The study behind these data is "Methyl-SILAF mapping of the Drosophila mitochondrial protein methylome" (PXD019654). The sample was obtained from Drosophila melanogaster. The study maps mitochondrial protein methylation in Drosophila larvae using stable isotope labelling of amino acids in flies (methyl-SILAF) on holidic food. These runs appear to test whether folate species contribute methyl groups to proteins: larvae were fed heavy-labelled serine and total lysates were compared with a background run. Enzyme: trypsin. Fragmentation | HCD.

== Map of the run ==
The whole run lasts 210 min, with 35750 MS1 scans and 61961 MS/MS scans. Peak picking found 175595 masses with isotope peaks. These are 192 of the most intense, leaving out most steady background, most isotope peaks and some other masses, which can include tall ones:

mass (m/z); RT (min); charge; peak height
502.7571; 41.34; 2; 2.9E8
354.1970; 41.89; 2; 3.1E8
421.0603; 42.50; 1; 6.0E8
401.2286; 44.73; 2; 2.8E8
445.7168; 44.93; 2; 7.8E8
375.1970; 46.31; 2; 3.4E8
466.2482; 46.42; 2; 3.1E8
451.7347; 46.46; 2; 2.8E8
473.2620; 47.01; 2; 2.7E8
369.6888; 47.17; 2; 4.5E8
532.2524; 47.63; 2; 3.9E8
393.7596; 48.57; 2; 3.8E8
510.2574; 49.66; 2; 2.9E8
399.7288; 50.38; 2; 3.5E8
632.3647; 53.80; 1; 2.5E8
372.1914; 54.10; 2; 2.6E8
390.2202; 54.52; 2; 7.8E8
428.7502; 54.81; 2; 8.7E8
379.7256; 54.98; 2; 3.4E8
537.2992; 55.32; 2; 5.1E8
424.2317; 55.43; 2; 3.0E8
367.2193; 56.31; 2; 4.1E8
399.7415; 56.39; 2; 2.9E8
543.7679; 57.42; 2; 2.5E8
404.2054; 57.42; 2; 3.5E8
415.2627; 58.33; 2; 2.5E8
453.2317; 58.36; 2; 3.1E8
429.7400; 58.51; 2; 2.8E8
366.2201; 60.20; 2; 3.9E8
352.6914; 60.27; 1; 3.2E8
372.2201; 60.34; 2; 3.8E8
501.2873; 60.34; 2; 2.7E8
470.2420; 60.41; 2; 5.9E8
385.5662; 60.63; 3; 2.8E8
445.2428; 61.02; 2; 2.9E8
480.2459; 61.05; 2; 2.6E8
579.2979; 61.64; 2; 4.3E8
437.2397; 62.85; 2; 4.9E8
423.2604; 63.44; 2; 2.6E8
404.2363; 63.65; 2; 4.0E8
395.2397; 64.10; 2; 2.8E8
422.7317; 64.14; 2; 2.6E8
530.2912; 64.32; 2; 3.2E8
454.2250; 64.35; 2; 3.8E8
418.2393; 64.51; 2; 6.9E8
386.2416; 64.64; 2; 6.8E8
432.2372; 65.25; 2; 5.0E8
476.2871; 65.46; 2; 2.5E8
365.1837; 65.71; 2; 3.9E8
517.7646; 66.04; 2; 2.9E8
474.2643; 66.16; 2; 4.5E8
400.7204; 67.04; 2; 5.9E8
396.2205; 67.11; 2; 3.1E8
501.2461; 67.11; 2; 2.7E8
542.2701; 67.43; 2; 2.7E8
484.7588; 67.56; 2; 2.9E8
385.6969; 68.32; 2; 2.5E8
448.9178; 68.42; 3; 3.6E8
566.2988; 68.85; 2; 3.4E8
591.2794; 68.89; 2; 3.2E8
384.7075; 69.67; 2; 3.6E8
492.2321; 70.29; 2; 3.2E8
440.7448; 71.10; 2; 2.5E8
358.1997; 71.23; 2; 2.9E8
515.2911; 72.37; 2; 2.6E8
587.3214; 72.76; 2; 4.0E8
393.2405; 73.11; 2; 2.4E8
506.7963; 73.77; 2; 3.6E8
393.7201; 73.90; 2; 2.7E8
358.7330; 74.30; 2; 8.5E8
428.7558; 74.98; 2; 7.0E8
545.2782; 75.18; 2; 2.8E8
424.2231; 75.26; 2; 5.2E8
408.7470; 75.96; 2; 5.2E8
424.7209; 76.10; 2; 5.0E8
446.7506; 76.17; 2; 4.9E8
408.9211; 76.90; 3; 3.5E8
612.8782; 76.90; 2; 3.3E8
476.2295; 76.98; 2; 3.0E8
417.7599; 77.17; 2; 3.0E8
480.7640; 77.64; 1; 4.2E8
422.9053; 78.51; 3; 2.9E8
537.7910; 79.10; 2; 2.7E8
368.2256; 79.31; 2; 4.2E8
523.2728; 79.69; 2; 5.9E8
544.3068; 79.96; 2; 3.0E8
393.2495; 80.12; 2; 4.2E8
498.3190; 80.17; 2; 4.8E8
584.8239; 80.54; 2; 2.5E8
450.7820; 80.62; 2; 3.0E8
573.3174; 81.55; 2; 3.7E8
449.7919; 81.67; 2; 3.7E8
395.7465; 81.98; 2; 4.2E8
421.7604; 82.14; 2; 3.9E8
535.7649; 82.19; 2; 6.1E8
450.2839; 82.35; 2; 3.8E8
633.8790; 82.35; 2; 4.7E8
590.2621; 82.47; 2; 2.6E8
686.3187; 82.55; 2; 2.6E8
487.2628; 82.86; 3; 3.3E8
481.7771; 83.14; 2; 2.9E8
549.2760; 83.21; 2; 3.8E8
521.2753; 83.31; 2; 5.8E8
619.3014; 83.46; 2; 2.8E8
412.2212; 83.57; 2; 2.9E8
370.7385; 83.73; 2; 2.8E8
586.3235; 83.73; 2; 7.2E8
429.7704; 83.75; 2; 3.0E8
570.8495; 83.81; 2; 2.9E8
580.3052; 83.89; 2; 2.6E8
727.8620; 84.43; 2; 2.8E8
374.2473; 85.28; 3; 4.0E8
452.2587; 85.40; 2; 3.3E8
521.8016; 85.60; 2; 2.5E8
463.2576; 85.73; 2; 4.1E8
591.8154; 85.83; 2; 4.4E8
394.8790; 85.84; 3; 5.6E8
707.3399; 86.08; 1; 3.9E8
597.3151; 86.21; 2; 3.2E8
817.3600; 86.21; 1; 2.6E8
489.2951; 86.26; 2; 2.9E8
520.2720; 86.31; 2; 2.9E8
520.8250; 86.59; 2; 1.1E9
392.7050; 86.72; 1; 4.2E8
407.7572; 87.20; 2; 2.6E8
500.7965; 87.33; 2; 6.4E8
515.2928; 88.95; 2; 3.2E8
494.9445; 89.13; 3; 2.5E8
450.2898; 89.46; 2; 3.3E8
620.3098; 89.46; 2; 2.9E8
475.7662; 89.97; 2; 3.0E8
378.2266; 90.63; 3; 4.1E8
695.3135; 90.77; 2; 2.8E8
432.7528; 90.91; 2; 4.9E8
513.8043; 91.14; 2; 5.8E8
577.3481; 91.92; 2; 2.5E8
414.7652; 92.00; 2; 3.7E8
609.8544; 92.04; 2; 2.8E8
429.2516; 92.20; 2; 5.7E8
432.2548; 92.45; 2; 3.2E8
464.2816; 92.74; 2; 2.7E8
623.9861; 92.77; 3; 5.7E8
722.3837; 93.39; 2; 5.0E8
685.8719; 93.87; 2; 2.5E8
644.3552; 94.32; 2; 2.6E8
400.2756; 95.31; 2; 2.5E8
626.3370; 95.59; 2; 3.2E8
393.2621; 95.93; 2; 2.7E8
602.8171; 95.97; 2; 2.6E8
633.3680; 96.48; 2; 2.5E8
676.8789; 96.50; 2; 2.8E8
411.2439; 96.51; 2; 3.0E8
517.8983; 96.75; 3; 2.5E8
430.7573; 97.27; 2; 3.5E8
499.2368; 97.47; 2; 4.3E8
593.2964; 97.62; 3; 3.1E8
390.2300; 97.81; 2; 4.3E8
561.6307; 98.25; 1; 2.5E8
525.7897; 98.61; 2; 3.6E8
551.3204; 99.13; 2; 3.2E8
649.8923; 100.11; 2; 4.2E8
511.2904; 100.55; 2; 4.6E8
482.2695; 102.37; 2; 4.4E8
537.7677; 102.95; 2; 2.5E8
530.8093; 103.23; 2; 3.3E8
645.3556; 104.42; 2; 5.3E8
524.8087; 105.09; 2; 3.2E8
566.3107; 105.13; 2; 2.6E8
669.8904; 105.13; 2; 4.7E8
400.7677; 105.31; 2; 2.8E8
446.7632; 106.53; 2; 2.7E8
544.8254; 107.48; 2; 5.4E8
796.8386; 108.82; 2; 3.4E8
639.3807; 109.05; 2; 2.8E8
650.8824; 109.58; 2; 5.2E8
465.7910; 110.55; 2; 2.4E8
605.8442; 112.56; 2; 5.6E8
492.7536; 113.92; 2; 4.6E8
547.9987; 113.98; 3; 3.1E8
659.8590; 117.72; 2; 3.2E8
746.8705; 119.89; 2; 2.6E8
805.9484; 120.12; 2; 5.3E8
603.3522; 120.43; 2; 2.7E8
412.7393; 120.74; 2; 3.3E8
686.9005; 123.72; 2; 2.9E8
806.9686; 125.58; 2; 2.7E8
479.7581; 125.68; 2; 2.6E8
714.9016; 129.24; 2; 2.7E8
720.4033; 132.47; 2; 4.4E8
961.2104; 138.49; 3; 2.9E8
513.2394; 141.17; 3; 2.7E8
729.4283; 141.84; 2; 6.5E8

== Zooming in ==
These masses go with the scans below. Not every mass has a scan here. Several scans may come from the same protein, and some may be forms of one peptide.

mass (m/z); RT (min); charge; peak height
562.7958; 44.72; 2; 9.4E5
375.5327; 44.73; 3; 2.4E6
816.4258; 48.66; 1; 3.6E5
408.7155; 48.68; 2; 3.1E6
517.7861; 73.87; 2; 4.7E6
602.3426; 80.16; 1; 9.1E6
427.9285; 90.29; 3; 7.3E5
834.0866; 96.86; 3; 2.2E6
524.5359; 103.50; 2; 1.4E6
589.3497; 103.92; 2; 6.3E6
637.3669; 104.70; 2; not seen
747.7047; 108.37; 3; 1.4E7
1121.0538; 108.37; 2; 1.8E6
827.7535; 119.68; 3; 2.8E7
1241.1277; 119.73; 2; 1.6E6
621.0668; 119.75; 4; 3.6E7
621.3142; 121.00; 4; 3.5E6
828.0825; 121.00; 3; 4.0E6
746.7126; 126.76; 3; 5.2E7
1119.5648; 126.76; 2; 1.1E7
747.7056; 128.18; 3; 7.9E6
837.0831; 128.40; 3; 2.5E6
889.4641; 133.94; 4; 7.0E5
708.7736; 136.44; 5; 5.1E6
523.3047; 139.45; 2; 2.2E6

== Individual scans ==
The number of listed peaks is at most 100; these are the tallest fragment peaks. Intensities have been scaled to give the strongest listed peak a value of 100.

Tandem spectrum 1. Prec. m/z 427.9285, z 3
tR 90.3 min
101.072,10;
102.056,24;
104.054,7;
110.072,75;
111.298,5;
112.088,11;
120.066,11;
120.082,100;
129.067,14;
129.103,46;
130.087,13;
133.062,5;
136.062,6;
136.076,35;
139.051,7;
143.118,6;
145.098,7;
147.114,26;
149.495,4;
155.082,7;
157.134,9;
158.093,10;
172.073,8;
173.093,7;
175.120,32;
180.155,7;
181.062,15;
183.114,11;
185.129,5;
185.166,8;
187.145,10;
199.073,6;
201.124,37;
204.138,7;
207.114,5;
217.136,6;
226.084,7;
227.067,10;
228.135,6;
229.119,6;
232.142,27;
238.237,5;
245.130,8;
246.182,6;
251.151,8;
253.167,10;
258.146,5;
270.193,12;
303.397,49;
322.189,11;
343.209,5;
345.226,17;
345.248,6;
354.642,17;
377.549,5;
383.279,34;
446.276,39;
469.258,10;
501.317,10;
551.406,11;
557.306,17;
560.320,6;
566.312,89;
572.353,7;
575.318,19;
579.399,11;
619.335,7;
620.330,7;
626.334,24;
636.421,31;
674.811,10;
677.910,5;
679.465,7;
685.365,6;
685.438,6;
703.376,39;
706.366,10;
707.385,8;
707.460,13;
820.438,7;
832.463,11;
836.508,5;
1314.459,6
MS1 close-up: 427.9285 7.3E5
Suggested sequence: IRIPVGAETLGR
Match confidence: 99%
From: ATP synthase subunit beta, mitochondrial (ATPsynbeta, Q05825)
Interpreted peaks: 703.38 is y7, 446.28 is y4, 383.28 is b3, 175.12 is y1, 636.42 is b6, 232.14 is y2, 102.06 is imm. E, 575.32 is y5, 557.31 is y5-H2O, 345.23 is y3, 707.46 is b7, 270.19 is b2, 579.40 is b5, 112.09 is imm. R-NH3, 551.41 is a5, 158.09 is y1-NH3, 253.17 is b2-NH3, 679.47 is a7, 685.37 is y7-H2O, 228.14 is internal VGA, 836.51 is b8

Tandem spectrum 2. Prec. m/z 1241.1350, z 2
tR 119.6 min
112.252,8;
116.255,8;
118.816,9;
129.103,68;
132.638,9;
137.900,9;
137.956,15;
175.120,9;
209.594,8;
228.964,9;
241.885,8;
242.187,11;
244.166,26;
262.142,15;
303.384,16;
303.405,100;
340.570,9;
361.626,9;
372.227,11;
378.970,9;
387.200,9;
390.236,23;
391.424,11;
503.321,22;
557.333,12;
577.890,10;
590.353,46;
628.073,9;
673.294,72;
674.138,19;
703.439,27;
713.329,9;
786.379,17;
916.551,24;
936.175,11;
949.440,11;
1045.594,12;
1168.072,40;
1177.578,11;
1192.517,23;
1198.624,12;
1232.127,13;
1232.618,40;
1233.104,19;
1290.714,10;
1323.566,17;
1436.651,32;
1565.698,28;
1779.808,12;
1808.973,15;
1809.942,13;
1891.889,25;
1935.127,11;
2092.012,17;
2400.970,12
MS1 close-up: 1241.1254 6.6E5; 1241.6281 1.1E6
Suggested sequence: TREGNDLYNEMIEGGVISLKDK
Match confidence: 90%
From: ATP synthase subunit beta, mitochondrial (ATPsynbeta, Q05825)
Interpreted peaks: 673.29 is b6, 129.10 is y1-H2O, 590.35 is y5, 1168.07 is b21 2+, 1232.62 is precursor-NH3 2+, 1436.65 is b12, 1565.70 is b13, 703.44 is y6, 1891.89 is b17, 916.55 is y9, 390.24 is y3, 1192.52 is b10, 503.32 is y4, 2092.01 is b19, 786.38 is b7, 1323.57 is b11, 262.14 is y2, 1808.97 is y16, 1232.13 is precursor-H2O 2+, 1045.59 is y10, 372.23 is y3-H2O, 949.44 is b8, 242.19 is internal LK, 387.20 is b3

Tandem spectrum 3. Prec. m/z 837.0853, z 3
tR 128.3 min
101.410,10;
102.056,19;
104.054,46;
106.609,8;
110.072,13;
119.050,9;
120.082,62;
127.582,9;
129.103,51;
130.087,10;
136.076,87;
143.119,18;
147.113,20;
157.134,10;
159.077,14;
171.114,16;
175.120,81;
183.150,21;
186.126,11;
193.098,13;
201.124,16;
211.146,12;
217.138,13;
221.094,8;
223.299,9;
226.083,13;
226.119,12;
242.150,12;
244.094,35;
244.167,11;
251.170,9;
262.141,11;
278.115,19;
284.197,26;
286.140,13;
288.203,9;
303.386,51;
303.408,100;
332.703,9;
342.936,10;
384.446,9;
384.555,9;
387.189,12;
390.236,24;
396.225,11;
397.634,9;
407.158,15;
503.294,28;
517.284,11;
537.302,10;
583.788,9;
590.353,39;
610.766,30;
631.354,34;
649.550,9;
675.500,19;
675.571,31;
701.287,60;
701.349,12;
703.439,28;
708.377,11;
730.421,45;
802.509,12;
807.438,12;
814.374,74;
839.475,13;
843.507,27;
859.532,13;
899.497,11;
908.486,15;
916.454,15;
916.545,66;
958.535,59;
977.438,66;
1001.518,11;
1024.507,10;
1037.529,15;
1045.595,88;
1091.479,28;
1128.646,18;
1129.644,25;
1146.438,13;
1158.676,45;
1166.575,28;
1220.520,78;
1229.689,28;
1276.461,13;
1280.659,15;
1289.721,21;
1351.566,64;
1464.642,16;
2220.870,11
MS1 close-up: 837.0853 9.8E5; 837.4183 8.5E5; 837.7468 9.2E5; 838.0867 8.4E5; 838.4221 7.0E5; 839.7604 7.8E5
Suggested sequence: (fo)-TREGNDLYNEMIEGGVISLKDK
Match confidence: 45%
Lower-ranked matches: T(fo)REGNDLYNEMIEGGVISLKDK (confidence 5%); none of these (confidence 50%)
The peaks do not settle the modification site.
From: ATP synthase subunit beta, mitochondrial (ATPsynbeta, Q05825), if the peptide is right
Interpreted peaks (best match): 1045.60 is y10, 136.08 is imm. Y, 1220.52 is b10, 814.37 is b7, 916.55 is y9, 977.44 is b8, 1351.57 is b11, 701.29 is b6, 129.10 is y1-H2O, 104.05 is imm. M, 1158.68 is y11, 590.35 is y5, 244.09 is internal NE, 610.77 is b10 2+, 703.44 is y6, 1091.48 is b9, 390.24 is y3, 1289.72 is y12, 147.11 is y1, 102.06 is a1, 278.12 is internal YN, 1464.64 is b12, 201.12 is internal IS, 407.16 is internal YNE, 859.53 is y8, 226.08 is internal NE-H2O, 802.51 is y7, 262.14 is y2, 130.09 is y1-NH3

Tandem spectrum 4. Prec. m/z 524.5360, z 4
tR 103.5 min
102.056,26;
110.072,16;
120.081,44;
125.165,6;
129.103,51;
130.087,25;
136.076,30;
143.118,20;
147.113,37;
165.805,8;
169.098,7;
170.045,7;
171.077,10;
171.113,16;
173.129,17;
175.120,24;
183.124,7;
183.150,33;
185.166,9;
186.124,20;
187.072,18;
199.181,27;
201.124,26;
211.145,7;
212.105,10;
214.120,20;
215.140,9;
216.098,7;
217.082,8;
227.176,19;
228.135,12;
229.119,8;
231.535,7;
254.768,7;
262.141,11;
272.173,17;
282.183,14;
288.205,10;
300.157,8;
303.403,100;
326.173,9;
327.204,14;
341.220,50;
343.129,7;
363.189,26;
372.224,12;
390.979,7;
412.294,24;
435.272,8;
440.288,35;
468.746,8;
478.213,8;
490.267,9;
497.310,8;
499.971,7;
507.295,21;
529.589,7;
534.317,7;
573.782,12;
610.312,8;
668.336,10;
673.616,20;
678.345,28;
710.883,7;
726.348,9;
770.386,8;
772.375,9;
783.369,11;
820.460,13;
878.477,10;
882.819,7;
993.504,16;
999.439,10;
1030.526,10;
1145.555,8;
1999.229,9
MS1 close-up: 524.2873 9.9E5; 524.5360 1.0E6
Suggested sequence: IINVIGEPIDERGPIDTDK via the M+1 peak
Match confidence: 99%
From: ATP synthase subunit beta, mitochondrial (ATPsynbeta, Q05825)
Interpreted peaks: 129.10 is y1-H2O, 341.22 is b3, 147.11 is y1, 440.29 is b4, 678.35 is y12 2+, 199.18 is a2, 102.06 is imm. E, 363.19 is y3, 130.09 is y1-NH3, 412.29 is a4, 227.18 is b2, 327.20 is internal INV, 262.14 is y2, 1030.53 is y9, 668.34 is internal PIDERG, 326.17 is internal PID, 300.16 is internal IGE, 478.21 is y4, 1145.56 is y10

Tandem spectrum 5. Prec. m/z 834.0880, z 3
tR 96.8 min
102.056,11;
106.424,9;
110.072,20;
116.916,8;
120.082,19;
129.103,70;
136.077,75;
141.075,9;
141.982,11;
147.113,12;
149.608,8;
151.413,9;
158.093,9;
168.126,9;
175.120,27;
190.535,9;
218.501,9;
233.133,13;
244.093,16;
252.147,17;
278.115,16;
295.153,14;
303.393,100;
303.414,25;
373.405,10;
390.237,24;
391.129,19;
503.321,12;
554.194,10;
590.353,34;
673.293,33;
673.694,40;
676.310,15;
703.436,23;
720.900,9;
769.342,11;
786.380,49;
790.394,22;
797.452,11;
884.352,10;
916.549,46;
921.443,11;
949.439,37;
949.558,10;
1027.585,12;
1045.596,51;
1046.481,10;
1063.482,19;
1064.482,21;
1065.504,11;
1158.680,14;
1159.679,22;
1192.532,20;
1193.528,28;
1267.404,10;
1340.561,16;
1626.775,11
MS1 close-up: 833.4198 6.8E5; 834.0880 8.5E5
Suggested sequence: TREGNDLYNEM(ox)IEGGVISLKDK via the M+3 peak
Match confidence: 98%
From: ATP synthase subunit beta, mitochondrial (ATPsynbeta, Q05825)
Interpreted peaks: 136.08 is imm. Y, 129.10 is y1-H2O, 1045.60 is y10, 786.38 is b7, 916.55 is y9, 949.44 is b8, 590.35 is y5, 673.29 is b6, 1193.53 is b10 13C, 390.24 is y3, 703.44 is y6, 1159.68 is y11 13C, 1064.48 is b9 13C, 1192.53 is b10, 1063.48 is b9, 391.13 is internal NEM(ox), 244.09 is internal EGG, 1158.68 is y11, 503.32 is y4, 1027.59 is y10-H2O, 147.11 is y1, 921.44 is a8, 102.06 is imm. E, 554.19 is internal YNEM(ox)

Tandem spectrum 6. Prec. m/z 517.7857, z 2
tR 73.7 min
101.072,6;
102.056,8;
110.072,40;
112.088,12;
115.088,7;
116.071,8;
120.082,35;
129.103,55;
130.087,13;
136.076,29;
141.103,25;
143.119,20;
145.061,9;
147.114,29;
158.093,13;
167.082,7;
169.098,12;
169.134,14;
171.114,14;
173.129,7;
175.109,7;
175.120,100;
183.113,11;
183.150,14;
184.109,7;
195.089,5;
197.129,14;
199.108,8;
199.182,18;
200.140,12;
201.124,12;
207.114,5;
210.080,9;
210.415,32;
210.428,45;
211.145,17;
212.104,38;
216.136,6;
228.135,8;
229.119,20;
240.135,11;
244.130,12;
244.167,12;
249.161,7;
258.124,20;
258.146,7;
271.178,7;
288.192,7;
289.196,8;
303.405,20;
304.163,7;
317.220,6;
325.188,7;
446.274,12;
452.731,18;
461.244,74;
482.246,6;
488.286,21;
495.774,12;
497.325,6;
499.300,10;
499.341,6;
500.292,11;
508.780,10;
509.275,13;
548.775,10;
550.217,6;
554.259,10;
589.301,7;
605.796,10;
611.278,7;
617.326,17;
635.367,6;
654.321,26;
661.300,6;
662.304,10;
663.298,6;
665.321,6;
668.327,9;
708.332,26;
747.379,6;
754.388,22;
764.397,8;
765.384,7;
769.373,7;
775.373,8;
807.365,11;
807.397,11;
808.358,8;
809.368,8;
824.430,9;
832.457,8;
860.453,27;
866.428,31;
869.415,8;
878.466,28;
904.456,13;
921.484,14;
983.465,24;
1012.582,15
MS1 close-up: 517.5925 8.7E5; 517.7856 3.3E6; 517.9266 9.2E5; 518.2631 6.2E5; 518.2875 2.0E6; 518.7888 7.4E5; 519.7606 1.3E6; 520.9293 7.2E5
Against scan 1, the neutral mass is about 247.21 Da lighter. Shared peaks include scan 1's y1 and y4. Shifted by that mass: that scan's b8 to 589.30 (b6 here).
Suggested sequence: IPVGAETLGR with a sodium ion in place of a proton (+21.982 Da); the site is not settled
Match confidence: 90%
From: ATP synthase subunit beta, mitochondrial (ATPsynbeta, Q05825)
Interpreted peaks: 175.12 is y1, 461.24 is y9 2+, 860.45 is b9, 708.33 is y7-NH3, 452.73 is y9-NH3 2+, 211.15 is b2, 183.15 is a2, 921.48 is y9, 904.46 is y9-NH3, 158.09 is y1-NH3, 509.28 is precursor-NH3 2+, 112.09 is imm. R-NH3, 446.27 is y4, 807.40 is y8-NH3, 508.78 is precursor-H2O 2+, 824.43 is y8, 832.46 is a9, 228.14 is internal VGA, 325.19 is internal PVGA, 589.30 is b6

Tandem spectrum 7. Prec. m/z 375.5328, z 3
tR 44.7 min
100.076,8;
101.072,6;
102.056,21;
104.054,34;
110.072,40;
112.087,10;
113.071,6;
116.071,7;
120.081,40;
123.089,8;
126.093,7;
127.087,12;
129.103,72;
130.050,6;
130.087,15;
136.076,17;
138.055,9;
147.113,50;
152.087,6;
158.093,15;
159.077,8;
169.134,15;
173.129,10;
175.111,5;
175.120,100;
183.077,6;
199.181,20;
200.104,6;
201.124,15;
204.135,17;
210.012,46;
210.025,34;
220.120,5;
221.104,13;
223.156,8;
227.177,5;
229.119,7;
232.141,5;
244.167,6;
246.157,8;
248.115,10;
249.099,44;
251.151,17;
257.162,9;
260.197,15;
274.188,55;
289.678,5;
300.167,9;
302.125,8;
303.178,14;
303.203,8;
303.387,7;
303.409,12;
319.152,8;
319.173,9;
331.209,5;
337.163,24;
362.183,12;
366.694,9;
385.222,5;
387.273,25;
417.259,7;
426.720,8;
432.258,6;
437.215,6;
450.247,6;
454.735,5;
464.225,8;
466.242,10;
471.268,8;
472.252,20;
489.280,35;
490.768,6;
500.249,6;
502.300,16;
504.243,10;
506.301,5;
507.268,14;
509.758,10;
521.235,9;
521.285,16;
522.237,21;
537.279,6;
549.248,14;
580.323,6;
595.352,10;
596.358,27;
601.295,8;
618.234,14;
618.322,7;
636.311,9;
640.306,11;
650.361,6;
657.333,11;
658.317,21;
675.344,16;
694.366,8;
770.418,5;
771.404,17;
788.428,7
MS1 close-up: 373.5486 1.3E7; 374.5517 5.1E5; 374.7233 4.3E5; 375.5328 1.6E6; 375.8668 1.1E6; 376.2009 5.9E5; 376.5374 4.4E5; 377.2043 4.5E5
Suggested sequence: AQHLGENTVR
Match confidence: 99%
From: ATP synthase subunit beta, mitochondrial (ATPsynbeta, Q05825)
Interpreted peaks: 175.12 is y1, 274.19 is y2, 110.07 is imm. H, 489.28 is y4, 337.16 is b3, 658.32 is y6-NH3, 102.06 is imm. E, 472.25 is y4-NH3, 771.40 is y7-NH3, 675.34 is y6, 158.09 is y1-NH3, 507.27 is b5, 657.33 is y6-H2O, 112.09 is imm. R-NH3, 636.31 is b6, 257.16 is y2-NH3, 471.27 is y4-H2O, 601.30 is y5-NH3, 319.15 is b3-H2O, 618.32 is y5, 788.43 is y7, 200.10 is b2, 183.08 is b2-NH3, 437.22 is internal HLGE, 101.07 is imm. Q, 450.25 is b4, 454.74 is y8-NH3 2+, 770.42 is y7-H2O

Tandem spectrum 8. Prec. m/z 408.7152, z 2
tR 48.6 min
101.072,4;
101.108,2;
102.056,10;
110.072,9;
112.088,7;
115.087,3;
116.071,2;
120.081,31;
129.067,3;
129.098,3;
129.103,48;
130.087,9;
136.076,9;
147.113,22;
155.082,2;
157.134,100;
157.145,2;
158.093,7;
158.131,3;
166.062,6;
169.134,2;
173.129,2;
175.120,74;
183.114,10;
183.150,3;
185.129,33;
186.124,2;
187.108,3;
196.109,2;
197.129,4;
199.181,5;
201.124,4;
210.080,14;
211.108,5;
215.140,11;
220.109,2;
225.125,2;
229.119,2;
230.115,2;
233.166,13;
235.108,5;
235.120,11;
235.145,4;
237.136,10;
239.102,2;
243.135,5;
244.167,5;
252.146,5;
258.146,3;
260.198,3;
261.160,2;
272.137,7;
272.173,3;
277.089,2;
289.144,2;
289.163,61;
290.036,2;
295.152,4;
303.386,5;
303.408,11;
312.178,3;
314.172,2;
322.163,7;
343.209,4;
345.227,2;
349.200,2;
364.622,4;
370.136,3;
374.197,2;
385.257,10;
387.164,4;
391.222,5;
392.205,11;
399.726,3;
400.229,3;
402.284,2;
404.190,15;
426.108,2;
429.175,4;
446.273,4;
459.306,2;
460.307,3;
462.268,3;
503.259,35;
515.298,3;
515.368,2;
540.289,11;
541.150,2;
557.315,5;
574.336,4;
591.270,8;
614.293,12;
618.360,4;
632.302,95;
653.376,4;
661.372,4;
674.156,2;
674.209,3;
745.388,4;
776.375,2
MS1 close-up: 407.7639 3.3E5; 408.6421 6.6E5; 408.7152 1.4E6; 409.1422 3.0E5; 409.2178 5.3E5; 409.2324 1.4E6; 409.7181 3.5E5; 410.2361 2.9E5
Suggested sequence: ALEVDNR
Match confidence: 99%
From: ATP synthase subunit beta, mitochondrial (ATPsynbeta, Q05825)
Interpreted peaks: 157.13 is a2, 632.30 is y5, 175.12 is y1, 289.16 is y2, 503.26 is y4, 185.13 is b2, 404.19 is y3, 614.29 is y5-H2O, 215.14 is internal LE-CO, 102.06 is imm. E, 272.14 is y2-NH3, 112.09 is imm. R-NH3, 158.09 is y1-NH3, 243.14 is internal LE, 211.11 is internal EV-H2O, 387.16 is y3-NH3, 745.39 is y6, 201.12 is internal EV-CO, 314.17 is b3, 229.12 is internal EV, 225.13 is internal LE-H2O

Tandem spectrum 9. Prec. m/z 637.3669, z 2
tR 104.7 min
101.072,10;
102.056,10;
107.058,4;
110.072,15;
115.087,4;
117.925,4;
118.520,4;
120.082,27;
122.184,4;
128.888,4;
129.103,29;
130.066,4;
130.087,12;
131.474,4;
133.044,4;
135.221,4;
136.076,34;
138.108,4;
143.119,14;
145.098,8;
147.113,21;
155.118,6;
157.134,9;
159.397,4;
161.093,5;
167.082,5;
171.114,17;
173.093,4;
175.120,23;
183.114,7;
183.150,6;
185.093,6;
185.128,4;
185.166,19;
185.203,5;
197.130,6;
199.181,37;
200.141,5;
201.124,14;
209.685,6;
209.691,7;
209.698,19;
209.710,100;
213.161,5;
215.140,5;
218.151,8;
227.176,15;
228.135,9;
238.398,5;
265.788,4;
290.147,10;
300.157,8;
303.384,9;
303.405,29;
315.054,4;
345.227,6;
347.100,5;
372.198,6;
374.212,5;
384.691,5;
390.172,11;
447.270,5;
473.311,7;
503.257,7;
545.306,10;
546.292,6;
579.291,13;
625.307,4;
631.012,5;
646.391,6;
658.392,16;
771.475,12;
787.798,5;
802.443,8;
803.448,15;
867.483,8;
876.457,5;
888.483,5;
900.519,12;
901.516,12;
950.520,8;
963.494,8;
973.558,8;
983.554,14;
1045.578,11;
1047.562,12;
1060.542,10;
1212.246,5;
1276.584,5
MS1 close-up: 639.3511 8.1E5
Suggested sequence: LIM(ox)ELINNVAK
Match confidence: 99%
From: ATP synthase subunit beta, mitochondrial (ATPsynbeta, Q05825)
Interpreted peaks: 199.18 is a2, 129.10 is y1-H2O, 147.11 is y1, 658.39 is y6, 227.18 is b2, 201.12 is y2-NH3, 983.55 is y9-CH4SO, 130.09 is y1-NH3, 1047.56 is y9, 901.52 is y8 13C, 900.52 is y8, 771.48 is y7, 102.06 is imm. E, 545.31 is y5, 218.15 is y2, 503.26 is b4, 374.21 is b3, 200.14 is y2-H2O

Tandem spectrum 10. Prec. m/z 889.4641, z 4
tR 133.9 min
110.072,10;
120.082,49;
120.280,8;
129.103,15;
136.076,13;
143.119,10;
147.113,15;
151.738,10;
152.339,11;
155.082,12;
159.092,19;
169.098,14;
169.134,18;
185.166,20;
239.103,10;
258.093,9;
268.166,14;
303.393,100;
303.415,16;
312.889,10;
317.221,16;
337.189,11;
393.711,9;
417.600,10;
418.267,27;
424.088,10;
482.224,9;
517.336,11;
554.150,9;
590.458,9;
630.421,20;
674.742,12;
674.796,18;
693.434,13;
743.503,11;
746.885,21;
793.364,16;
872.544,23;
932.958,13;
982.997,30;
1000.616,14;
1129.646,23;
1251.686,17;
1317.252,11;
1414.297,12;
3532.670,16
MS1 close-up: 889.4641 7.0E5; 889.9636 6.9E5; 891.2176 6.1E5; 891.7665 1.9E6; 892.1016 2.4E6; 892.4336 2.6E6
Suggested sequence: GPIDTDKTAAIHAEAPEFVQM(ox)SVEQEILVTGIK via the M+1 peak
Match confidence: 90%
From: ATP synthase subunit beta, mitochondrial (ATPsynbeta, Q05825)
Interpreted peaks: 120.08 is imm. F, 418.27 is y4, 1129.65 is y10, 872.54 is y8, 630.42 is y6, 317.22 is y3, 129.10 is y1-H2O, 147.11 is y1, 268.17 is b3, 1000.62 is y9, 932.96 is b18 2+, 155.08 is b2, 517.34 is y5, 743.50 is y7, 110.07 is imm. H

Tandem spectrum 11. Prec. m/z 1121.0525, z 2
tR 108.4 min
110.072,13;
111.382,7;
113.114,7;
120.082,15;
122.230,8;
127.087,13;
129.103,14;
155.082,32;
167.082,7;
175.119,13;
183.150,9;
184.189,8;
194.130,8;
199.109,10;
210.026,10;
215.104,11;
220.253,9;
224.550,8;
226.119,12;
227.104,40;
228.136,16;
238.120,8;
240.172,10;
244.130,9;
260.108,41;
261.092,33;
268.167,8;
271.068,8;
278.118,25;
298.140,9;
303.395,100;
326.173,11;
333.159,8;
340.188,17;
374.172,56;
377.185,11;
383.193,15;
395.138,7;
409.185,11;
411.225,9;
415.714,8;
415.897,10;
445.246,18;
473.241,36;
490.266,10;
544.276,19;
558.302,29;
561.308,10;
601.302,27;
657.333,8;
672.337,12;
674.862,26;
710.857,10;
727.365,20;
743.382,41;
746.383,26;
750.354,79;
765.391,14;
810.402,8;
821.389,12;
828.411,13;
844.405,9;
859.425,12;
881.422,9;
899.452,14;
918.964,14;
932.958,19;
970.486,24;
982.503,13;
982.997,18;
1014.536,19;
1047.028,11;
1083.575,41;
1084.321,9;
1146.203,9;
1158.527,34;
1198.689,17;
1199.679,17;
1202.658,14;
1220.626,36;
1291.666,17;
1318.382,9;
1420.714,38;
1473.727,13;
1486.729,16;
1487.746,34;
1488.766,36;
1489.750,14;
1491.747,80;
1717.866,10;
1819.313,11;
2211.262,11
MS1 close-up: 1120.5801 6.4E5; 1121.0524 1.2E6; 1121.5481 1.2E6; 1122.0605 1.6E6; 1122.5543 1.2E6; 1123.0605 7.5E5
Suggested sequence: GPIDTDKTAAIHAEAPEFVQM
Match confidence: 99%
From: ATP synthase subunit beta, mitochondrial (ATPsynbeta, Q05825)
Interpreted peaks: 1491.75 is b15, 750.35 is y6, 374.17 is internal PEF, 260.11 is y2-H2O, 1083.58 is b11, 227.10 is internal PE, 1420.71 is b14, 473.24 is internal PEFV, 1220.63 is b12, 1158.53 is y10, 261.09 is y2-NH3, 155.08 is b2, 601.30 is internal PEFVQ, 746.38 is b15 2+, 278.12 is y2, 970.49 is b10, 727.37 is b7, 932.96 is b18 2+, 983.00 is b19 2+ 13C, 1291.67 is b13, 228.14 is internal VQ, 383.19 is b4, 120.08 is imm. F, 899.45 is b9, 110.07 is imm. H, 982.50 is b19 2+, 1473.73 is b15-H2O, 127.09 is a2, 828.41 is b8, 821.39 is y7, 859.43 is b17 2+, 326.17 is internal PID, 409.19 is internal HAEA, 377.19 is y3, 240.17 is a3, 710.86 is b14 2+, 1717.87 is b17, 199.11 is internal PE-CO, 244.13 is internal DK, 298.14 is internal EAP, 810.40 is b8-H2O, 268.17 is b3

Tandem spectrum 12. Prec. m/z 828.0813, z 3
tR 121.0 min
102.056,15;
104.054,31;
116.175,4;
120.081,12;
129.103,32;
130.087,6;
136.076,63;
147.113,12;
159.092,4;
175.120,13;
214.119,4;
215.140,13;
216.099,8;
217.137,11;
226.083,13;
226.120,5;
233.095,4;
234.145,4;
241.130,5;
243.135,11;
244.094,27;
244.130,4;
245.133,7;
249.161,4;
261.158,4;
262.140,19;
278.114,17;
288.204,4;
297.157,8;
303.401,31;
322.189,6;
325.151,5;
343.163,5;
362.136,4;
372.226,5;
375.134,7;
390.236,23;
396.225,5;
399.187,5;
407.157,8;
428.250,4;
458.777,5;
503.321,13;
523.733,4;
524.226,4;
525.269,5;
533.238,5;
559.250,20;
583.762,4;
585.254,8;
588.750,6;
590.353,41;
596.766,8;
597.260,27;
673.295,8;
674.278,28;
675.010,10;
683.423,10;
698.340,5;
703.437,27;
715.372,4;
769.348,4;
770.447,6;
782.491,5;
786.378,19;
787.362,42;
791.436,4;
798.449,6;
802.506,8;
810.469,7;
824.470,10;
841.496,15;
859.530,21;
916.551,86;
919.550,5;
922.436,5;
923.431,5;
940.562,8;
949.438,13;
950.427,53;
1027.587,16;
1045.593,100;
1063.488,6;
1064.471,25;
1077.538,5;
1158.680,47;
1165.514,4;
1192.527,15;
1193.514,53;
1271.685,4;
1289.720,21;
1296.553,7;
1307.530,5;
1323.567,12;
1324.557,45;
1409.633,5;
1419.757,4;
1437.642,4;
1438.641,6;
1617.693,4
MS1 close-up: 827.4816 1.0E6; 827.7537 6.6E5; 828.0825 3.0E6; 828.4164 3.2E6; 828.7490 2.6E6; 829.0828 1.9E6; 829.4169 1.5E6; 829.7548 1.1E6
Compared with scan 2, the neutral mass is about 0.97 Da heavier. Shared peaks include scan 2's y2, y3, y4, y5, y6, y9 and y10. Moved by the same mass: that scan's b7 to 787.36, b8 to 950.43, b11 to 1324.56, b12 to 1437.64.
Suggested sequence: TREGN(deam)DLYNEMIEGGVISLKDK
Match confidence: 95%
From: ATP synthase subunit beta, mitochondrial (ATPsynbeta, Q05825)
Interpreted peaks: 1045.59 is y10, 916.55 is y9, 136.08 is imm. Y, 1193.51 is b10, 950.43 is b8, 1158.68 is y11, 1324.56 is b11, 787.36 is b7, 590.35 is y5, 129.10 is y1-H2O, 104.05 is imm. M, 674.28 is b6, 597.26 is b10 2+, 244.09 is internal NE, 703.44 is y6, 1064.47 is b9, 390.24 is y3, 859.53 is y8, 1289.72 is y12, 559.25 is b5, 262.14 is y2, 278.11 is internal YN, 1027.59 is y10-H2O, 102.06 is imm. E, 215.14 is internal IE-CO, 226.08 is internal NE-H2O, 503.32 is y4, 147.11 is y1, 217.14 is internal MI-CO, 243.14 is internal IE, 407.16 is internal YNE, 802.51 is y7, 216.10 is internal NE-CO, 1296.55 is a11, 245.13 is internal MI, 375.13 is internal NEM, 1438.64 is b12 13C, 588.75 is b10-NH3 2+, 130.09 is y1-NH3, 458.78 is y9 2+, 923.43 is a8 13C, 372.23 is y3-H2O, 922.44 is a8, 1307.53 is b11-NH3, 241.13 is b2-NH3, 343.16 is internal EGGV, 524.23 is b9-NH3 2+, 214.12 is internal GGV, 1165.51 is a10, 1437.64 is b12, 523.73 is b9-H2O 2+, 244.13 is y2-H2O, 769.35 is b7-H2O

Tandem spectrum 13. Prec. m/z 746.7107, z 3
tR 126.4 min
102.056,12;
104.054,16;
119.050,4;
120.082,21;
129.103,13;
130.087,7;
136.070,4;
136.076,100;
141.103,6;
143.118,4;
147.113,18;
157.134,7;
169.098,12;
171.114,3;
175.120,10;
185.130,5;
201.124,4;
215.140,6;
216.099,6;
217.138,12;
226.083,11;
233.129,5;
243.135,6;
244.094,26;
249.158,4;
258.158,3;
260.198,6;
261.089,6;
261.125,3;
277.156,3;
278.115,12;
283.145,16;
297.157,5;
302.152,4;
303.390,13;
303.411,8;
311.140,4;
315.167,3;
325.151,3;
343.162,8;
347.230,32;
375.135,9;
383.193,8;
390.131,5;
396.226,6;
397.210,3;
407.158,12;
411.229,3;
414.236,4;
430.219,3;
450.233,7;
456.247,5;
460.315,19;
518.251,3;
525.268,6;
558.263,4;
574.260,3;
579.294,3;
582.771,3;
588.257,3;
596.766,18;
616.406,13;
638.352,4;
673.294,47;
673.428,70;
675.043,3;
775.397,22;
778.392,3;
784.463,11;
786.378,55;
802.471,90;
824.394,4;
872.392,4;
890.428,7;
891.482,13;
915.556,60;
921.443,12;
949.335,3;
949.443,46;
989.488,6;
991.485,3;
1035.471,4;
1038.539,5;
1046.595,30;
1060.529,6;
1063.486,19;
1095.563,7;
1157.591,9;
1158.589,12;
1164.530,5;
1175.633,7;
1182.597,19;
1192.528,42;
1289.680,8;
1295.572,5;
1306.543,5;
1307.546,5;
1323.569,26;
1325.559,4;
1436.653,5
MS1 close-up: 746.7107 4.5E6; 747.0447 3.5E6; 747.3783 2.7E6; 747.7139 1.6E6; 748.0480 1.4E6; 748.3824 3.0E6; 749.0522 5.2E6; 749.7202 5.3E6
Compared with scan 2, the neutral mass is about 243.15 Da lighter. The peaks in common include scan 2's b6, b7, b8, b10, b11 and b12.
Suggested sequence: TREGNDLYNEMIEGGVISLK
Match confidence: 99%
From: ATP synthase subunit beta, mitochondrial (ATPsynbeta, Q05825)
Interpreted peaks: 136.08 is imm. Y, 802.47 is y8, 673.43 is y7, 915.56 is y9, 786.38 is b7, 673.29 is b6, 949.44 is b8, 1192.53 is b10, 347.23 is y3, 1046.60 is y10, 244.09 is internal NE, 1323.57 is b11, 1063.49 is b9, 460.32 is y4, 596.77 is b10 2+, 147.11 is y1, 104.05 is imm. M, 616.41 is y6, 129.10 is y1-H2O, 407.16 is internal YNE, 102.06 is imm. E, 278.12 is internal YN, 921.44 is a8, 784.46 is y8-H2O, 226.08 is internal NE-H2O, 375.14 is internal NEM, 343.16 is internal NDL, 1289.68 is y12, 1175.63 is y11, 130.09 is y1-NH3, 1060.53 is y19-NH3 2+, 260.20 is y2, 261.09 is internal EM, 215.14 is internal IE-CO, 243.14 is internal IE, 216.10 is internal NE-CO, 1295.57 is a11, 1307.55 is b11-NH3 13C, 1306.54 is b11-NH3, 1436.65 is b12, 1164.53 is a10, 201.12 is internal IS, 558.26 is b5, 258.16 is b2, 277.16 is internal LY, 588.26 is b10-NH3 2+

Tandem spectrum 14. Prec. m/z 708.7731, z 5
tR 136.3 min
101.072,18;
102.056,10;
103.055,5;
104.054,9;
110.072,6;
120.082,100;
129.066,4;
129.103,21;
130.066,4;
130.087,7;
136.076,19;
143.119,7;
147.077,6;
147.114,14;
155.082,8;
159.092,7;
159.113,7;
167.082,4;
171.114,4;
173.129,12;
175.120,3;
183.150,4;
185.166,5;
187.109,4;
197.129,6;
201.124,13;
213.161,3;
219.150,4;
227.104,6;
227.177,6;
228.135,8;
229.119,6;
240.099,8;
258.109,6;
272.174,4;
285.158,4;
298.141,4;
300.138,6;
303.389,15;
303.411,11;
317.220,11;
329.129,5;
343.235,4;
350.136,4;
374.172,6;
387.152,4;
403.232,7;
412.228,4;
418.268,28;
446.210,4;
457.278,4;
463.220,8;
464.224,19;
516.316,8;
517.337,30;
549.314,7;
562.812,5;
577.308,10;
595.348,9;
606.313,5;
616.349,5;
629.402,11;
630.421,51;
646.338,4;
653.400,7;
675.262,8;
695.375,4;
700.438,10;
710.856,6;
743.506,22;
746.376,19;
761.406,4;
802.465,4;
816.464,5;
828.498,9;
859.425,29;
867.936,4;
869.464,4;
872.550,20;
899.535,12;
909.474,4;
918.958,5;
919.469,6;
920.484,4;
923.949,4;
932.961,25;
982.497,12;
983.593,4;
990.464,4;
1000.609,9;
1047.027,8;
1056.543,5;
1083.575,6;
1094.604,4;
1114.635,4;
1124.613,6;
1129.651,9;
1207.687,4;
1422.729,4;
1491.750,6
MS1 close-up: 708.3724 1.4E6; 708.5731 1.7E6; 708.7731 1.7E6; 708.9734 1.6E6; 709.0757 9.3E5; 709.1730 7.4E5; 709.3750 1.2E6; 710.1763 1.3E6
Suggested sequence: GPIDTDKTAAIHAEAPEFVQMSVEQEILVTGIK via the M+2 peak
Match confidence: 90%
Lower-ranked matches: GPIDTDKTAAIHAEAPEFVQ(deam)MSVEQEILVTGIK via the M+1 peak (confidence 10%)
The 1 Da shift has two readings: isotope or deamidation.
From: ATP synthase subunit beta, mitochondrial (ATPsynbeta, Q05825)
Interpreted peaks (best match): 120.08 is imm. F, 630.42 is y6, 517.34 is y5, 859.43 is b17 2+, 418.27 is y4, 932.96 is b18 2+, 743.51 is y7, 129.10 is y1-H2O, 872.55 is y8, 746.38 is b15 2+, 101.07 is imm. Q, 147.11 is y1, 201.12 is y4-NH3 2+, 982.50 is b19 2+, 317.22 is y3, 102.06 is imm. E, 1129.65 is y10, 104.05 is imm. M, 1000.61 is y9, 240.10 is internal EQ-H2O, 228.14 is internal VQ, 155.08 is b2, 159.11 is y3 2+, 143.12 is internal GI-CO, 130.09 is y1-NH3, 227.10 is internal PE, 258.11 is internal EQ, 229.12 is internal ID, 710.86 is b14 2+, 227.18 is internal IL, 374.17 is internal PEF, 1083.58 is b11, 110.07 is imm. H, 1491.75 is b15, 185.17 is internal LV-CO, 171.11 is internal GI, 187.11 is internal SV, 646.34 is b13 2+, 923.95 is b18-H2O 2+, 446.21 is internal VQMS, 387.15 is internal EQE, 298.14 is internal EAP, 213.16 is internal LV

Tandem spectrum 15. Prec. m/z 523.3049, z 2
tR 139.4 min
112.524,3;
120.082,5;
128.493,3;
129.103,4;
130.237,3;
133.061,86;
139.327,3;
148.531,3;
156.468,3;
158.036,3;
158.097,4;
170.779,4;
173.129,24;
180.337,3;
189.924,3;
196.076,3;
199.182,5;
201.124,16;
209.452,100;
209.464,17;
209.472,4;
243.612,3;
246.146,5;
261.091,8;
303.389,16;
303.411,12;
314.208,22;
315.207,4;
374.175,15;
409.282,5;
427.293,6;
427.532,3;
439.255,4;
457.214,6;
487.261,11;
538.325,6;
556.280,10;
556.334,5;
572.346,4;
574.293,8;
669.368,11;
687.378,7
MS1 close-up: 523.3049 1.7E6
Suggested sequence: TVLIMELIN
Match confidence: 98%
From: ATP synthase subunit beta, mitochondrial (ATPsynbeta, Q05825)
Interpreted peaks: 133.06 is y1, 173.13 is a2, 314.21 is b3, 201.12 is b2, 374.18 is internal IME, 487.26 is internal LIME, 669.37 is b6-H2O, 687.38 is b6, 427.29 is b4, 409.28 is b4-H2O, 246.15 is y2

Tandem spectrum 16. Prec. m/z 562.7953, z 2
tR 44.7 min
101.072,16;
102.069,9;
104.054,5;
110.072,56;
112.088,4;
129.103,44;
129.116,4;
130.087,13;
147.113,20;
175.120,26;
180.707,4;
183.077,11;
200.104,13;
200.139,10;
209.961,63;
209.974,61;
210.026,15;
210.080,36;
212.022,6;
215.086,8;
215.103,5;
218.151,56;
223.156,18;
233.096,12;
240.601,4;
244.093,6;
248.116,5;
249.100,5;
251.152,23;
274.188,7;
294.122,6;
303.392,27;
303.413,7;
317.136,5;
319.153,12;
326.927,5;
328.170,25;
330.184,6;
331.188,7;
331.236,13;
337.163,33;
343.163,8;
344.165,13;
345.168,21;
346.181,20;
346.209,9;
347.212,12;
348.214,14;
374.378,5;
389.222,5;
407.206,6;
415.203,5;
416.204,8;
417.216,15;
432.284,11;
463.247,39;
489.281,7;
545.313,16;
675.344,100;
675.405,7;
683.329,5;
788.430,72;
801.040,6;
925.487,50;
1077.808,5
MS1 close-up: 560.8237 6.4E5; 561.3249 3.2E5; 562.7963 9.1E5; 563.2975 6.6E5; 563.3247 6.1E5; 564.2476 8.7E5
Same neutral mass as scan 7, at another charge and at about the same time. Shared peaks include scan 7's b2, b3, y1, y2, y4, y6 and y7.
Suggested sequence: AQHLGENTVR
Match confidence: 99%
From: ATP synthase subunit beta, mitochondrial (ATPsynbeta, Q05825)
Interpreted peaks: 675.34 is y6, 788.43 is y7, 110.07 is imm. H, 925.49 is y8, 463.25 is y8 2+, 337.16 is b3, 175.12 is y1, 101.07 is imm. Q, 200.10 is b2, 319.15 is b3-H2O, 183.08 is b2-NH3, 489.28 is y4, 274.19 is y2, 112.09 is imm. R-NH3, 129.12 is imm. R

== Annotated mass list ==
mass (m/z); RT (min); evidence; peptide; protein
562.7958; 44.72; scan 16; AQHLGENTVR; ATPsynbeta
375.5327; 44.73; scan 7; AQHLGENTVR; ATPsynbeta
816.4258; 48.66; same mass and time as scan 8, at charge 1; ALEVDNR; ATPsynbeta
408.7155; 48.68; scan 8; ALEVDNR; ATPsynbeta
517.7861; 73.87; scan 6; IPVGAETLGR with a sodium ion in place of a proton (+21.982 Da) (unlocalised); ATPsynbeta
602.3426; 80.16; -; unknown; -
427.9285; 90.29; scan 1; IRIPVGAETLGR; ATPsynbeta
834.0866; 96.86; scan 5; TREGNDLYNEM(ox)IEGGVISLKDK via the M+3 peak; ATPsynbeta
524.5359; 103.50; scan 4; IINVIGEPIDERGPIDTDK via the M+1 peak; ATPsynbeta
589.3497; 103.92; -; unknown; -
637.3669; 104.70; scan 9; LIM(ox)ELINNVAK; ATPsynbeta
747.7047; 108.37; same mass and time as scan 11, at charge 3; GPIDTDKTAAIHAEAPEFVQM; ATPsynbeta
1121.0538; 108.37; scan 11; GPIDTDKTAAIHAEAPEFVQM; ATPsynbeta
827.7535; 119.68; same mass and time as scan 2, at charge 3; TREGNDLYNEMIEGGVISLKDK; ATPsynbeta
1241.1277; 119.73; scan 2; TREGNDLYNEMIEGGVISLKDK; ATPsynbeta
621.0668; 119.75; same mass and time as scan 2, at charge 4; TREGNDLYNEMIEGGVISLKDK; ATPsynbeta
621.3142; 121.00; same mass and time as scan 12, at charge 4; TREGN(deam)DLYNEMIEGGVISLKDK; ATPsynbeta
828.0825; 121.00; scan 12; TREGN(deam)DLYNEMIEGGVISLKDK; ATPsynbeta
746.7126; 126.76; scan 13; TREGNDLYNEMIEGGVISLK; ATPsynbeta
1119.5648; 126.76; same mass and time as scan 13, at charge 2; TREGNDLYNEMIEGGVISLK; ATPsynbeta
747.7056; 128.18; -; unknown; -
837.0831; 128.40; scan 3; (fo)-TREGNDLYNEMIEGGVISLKDK (only a guess); ATPsynbeta, if the peptide is right
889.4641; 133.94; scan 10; GPIDTDKTAAIHAEAPEFVQM(ox)SVEQEILVTGIK via the M+1 peak; ATPsynbeta
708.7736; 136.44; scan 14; GPIDTDKTAAIHAEAPEFVQMSVEQEILVTGIK via the M+2 peak; ATPsynbeta
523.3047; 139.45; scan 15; TVLIMELIN; ATPsynbeta

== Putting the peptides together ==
- Scans 1, 2, 4, 5, 6, 7, 8, 9, 10, 11, 12, 13, 14, 15 and 16: 11 peptides of ATP synthase subunit beta, mitochondrial (ATPsynbeta, Q05825). These scans cover residues 62-68, 77-86, 109-165, 190-202 and 217-238 of its 505 residues. Scan 3 may belong here too.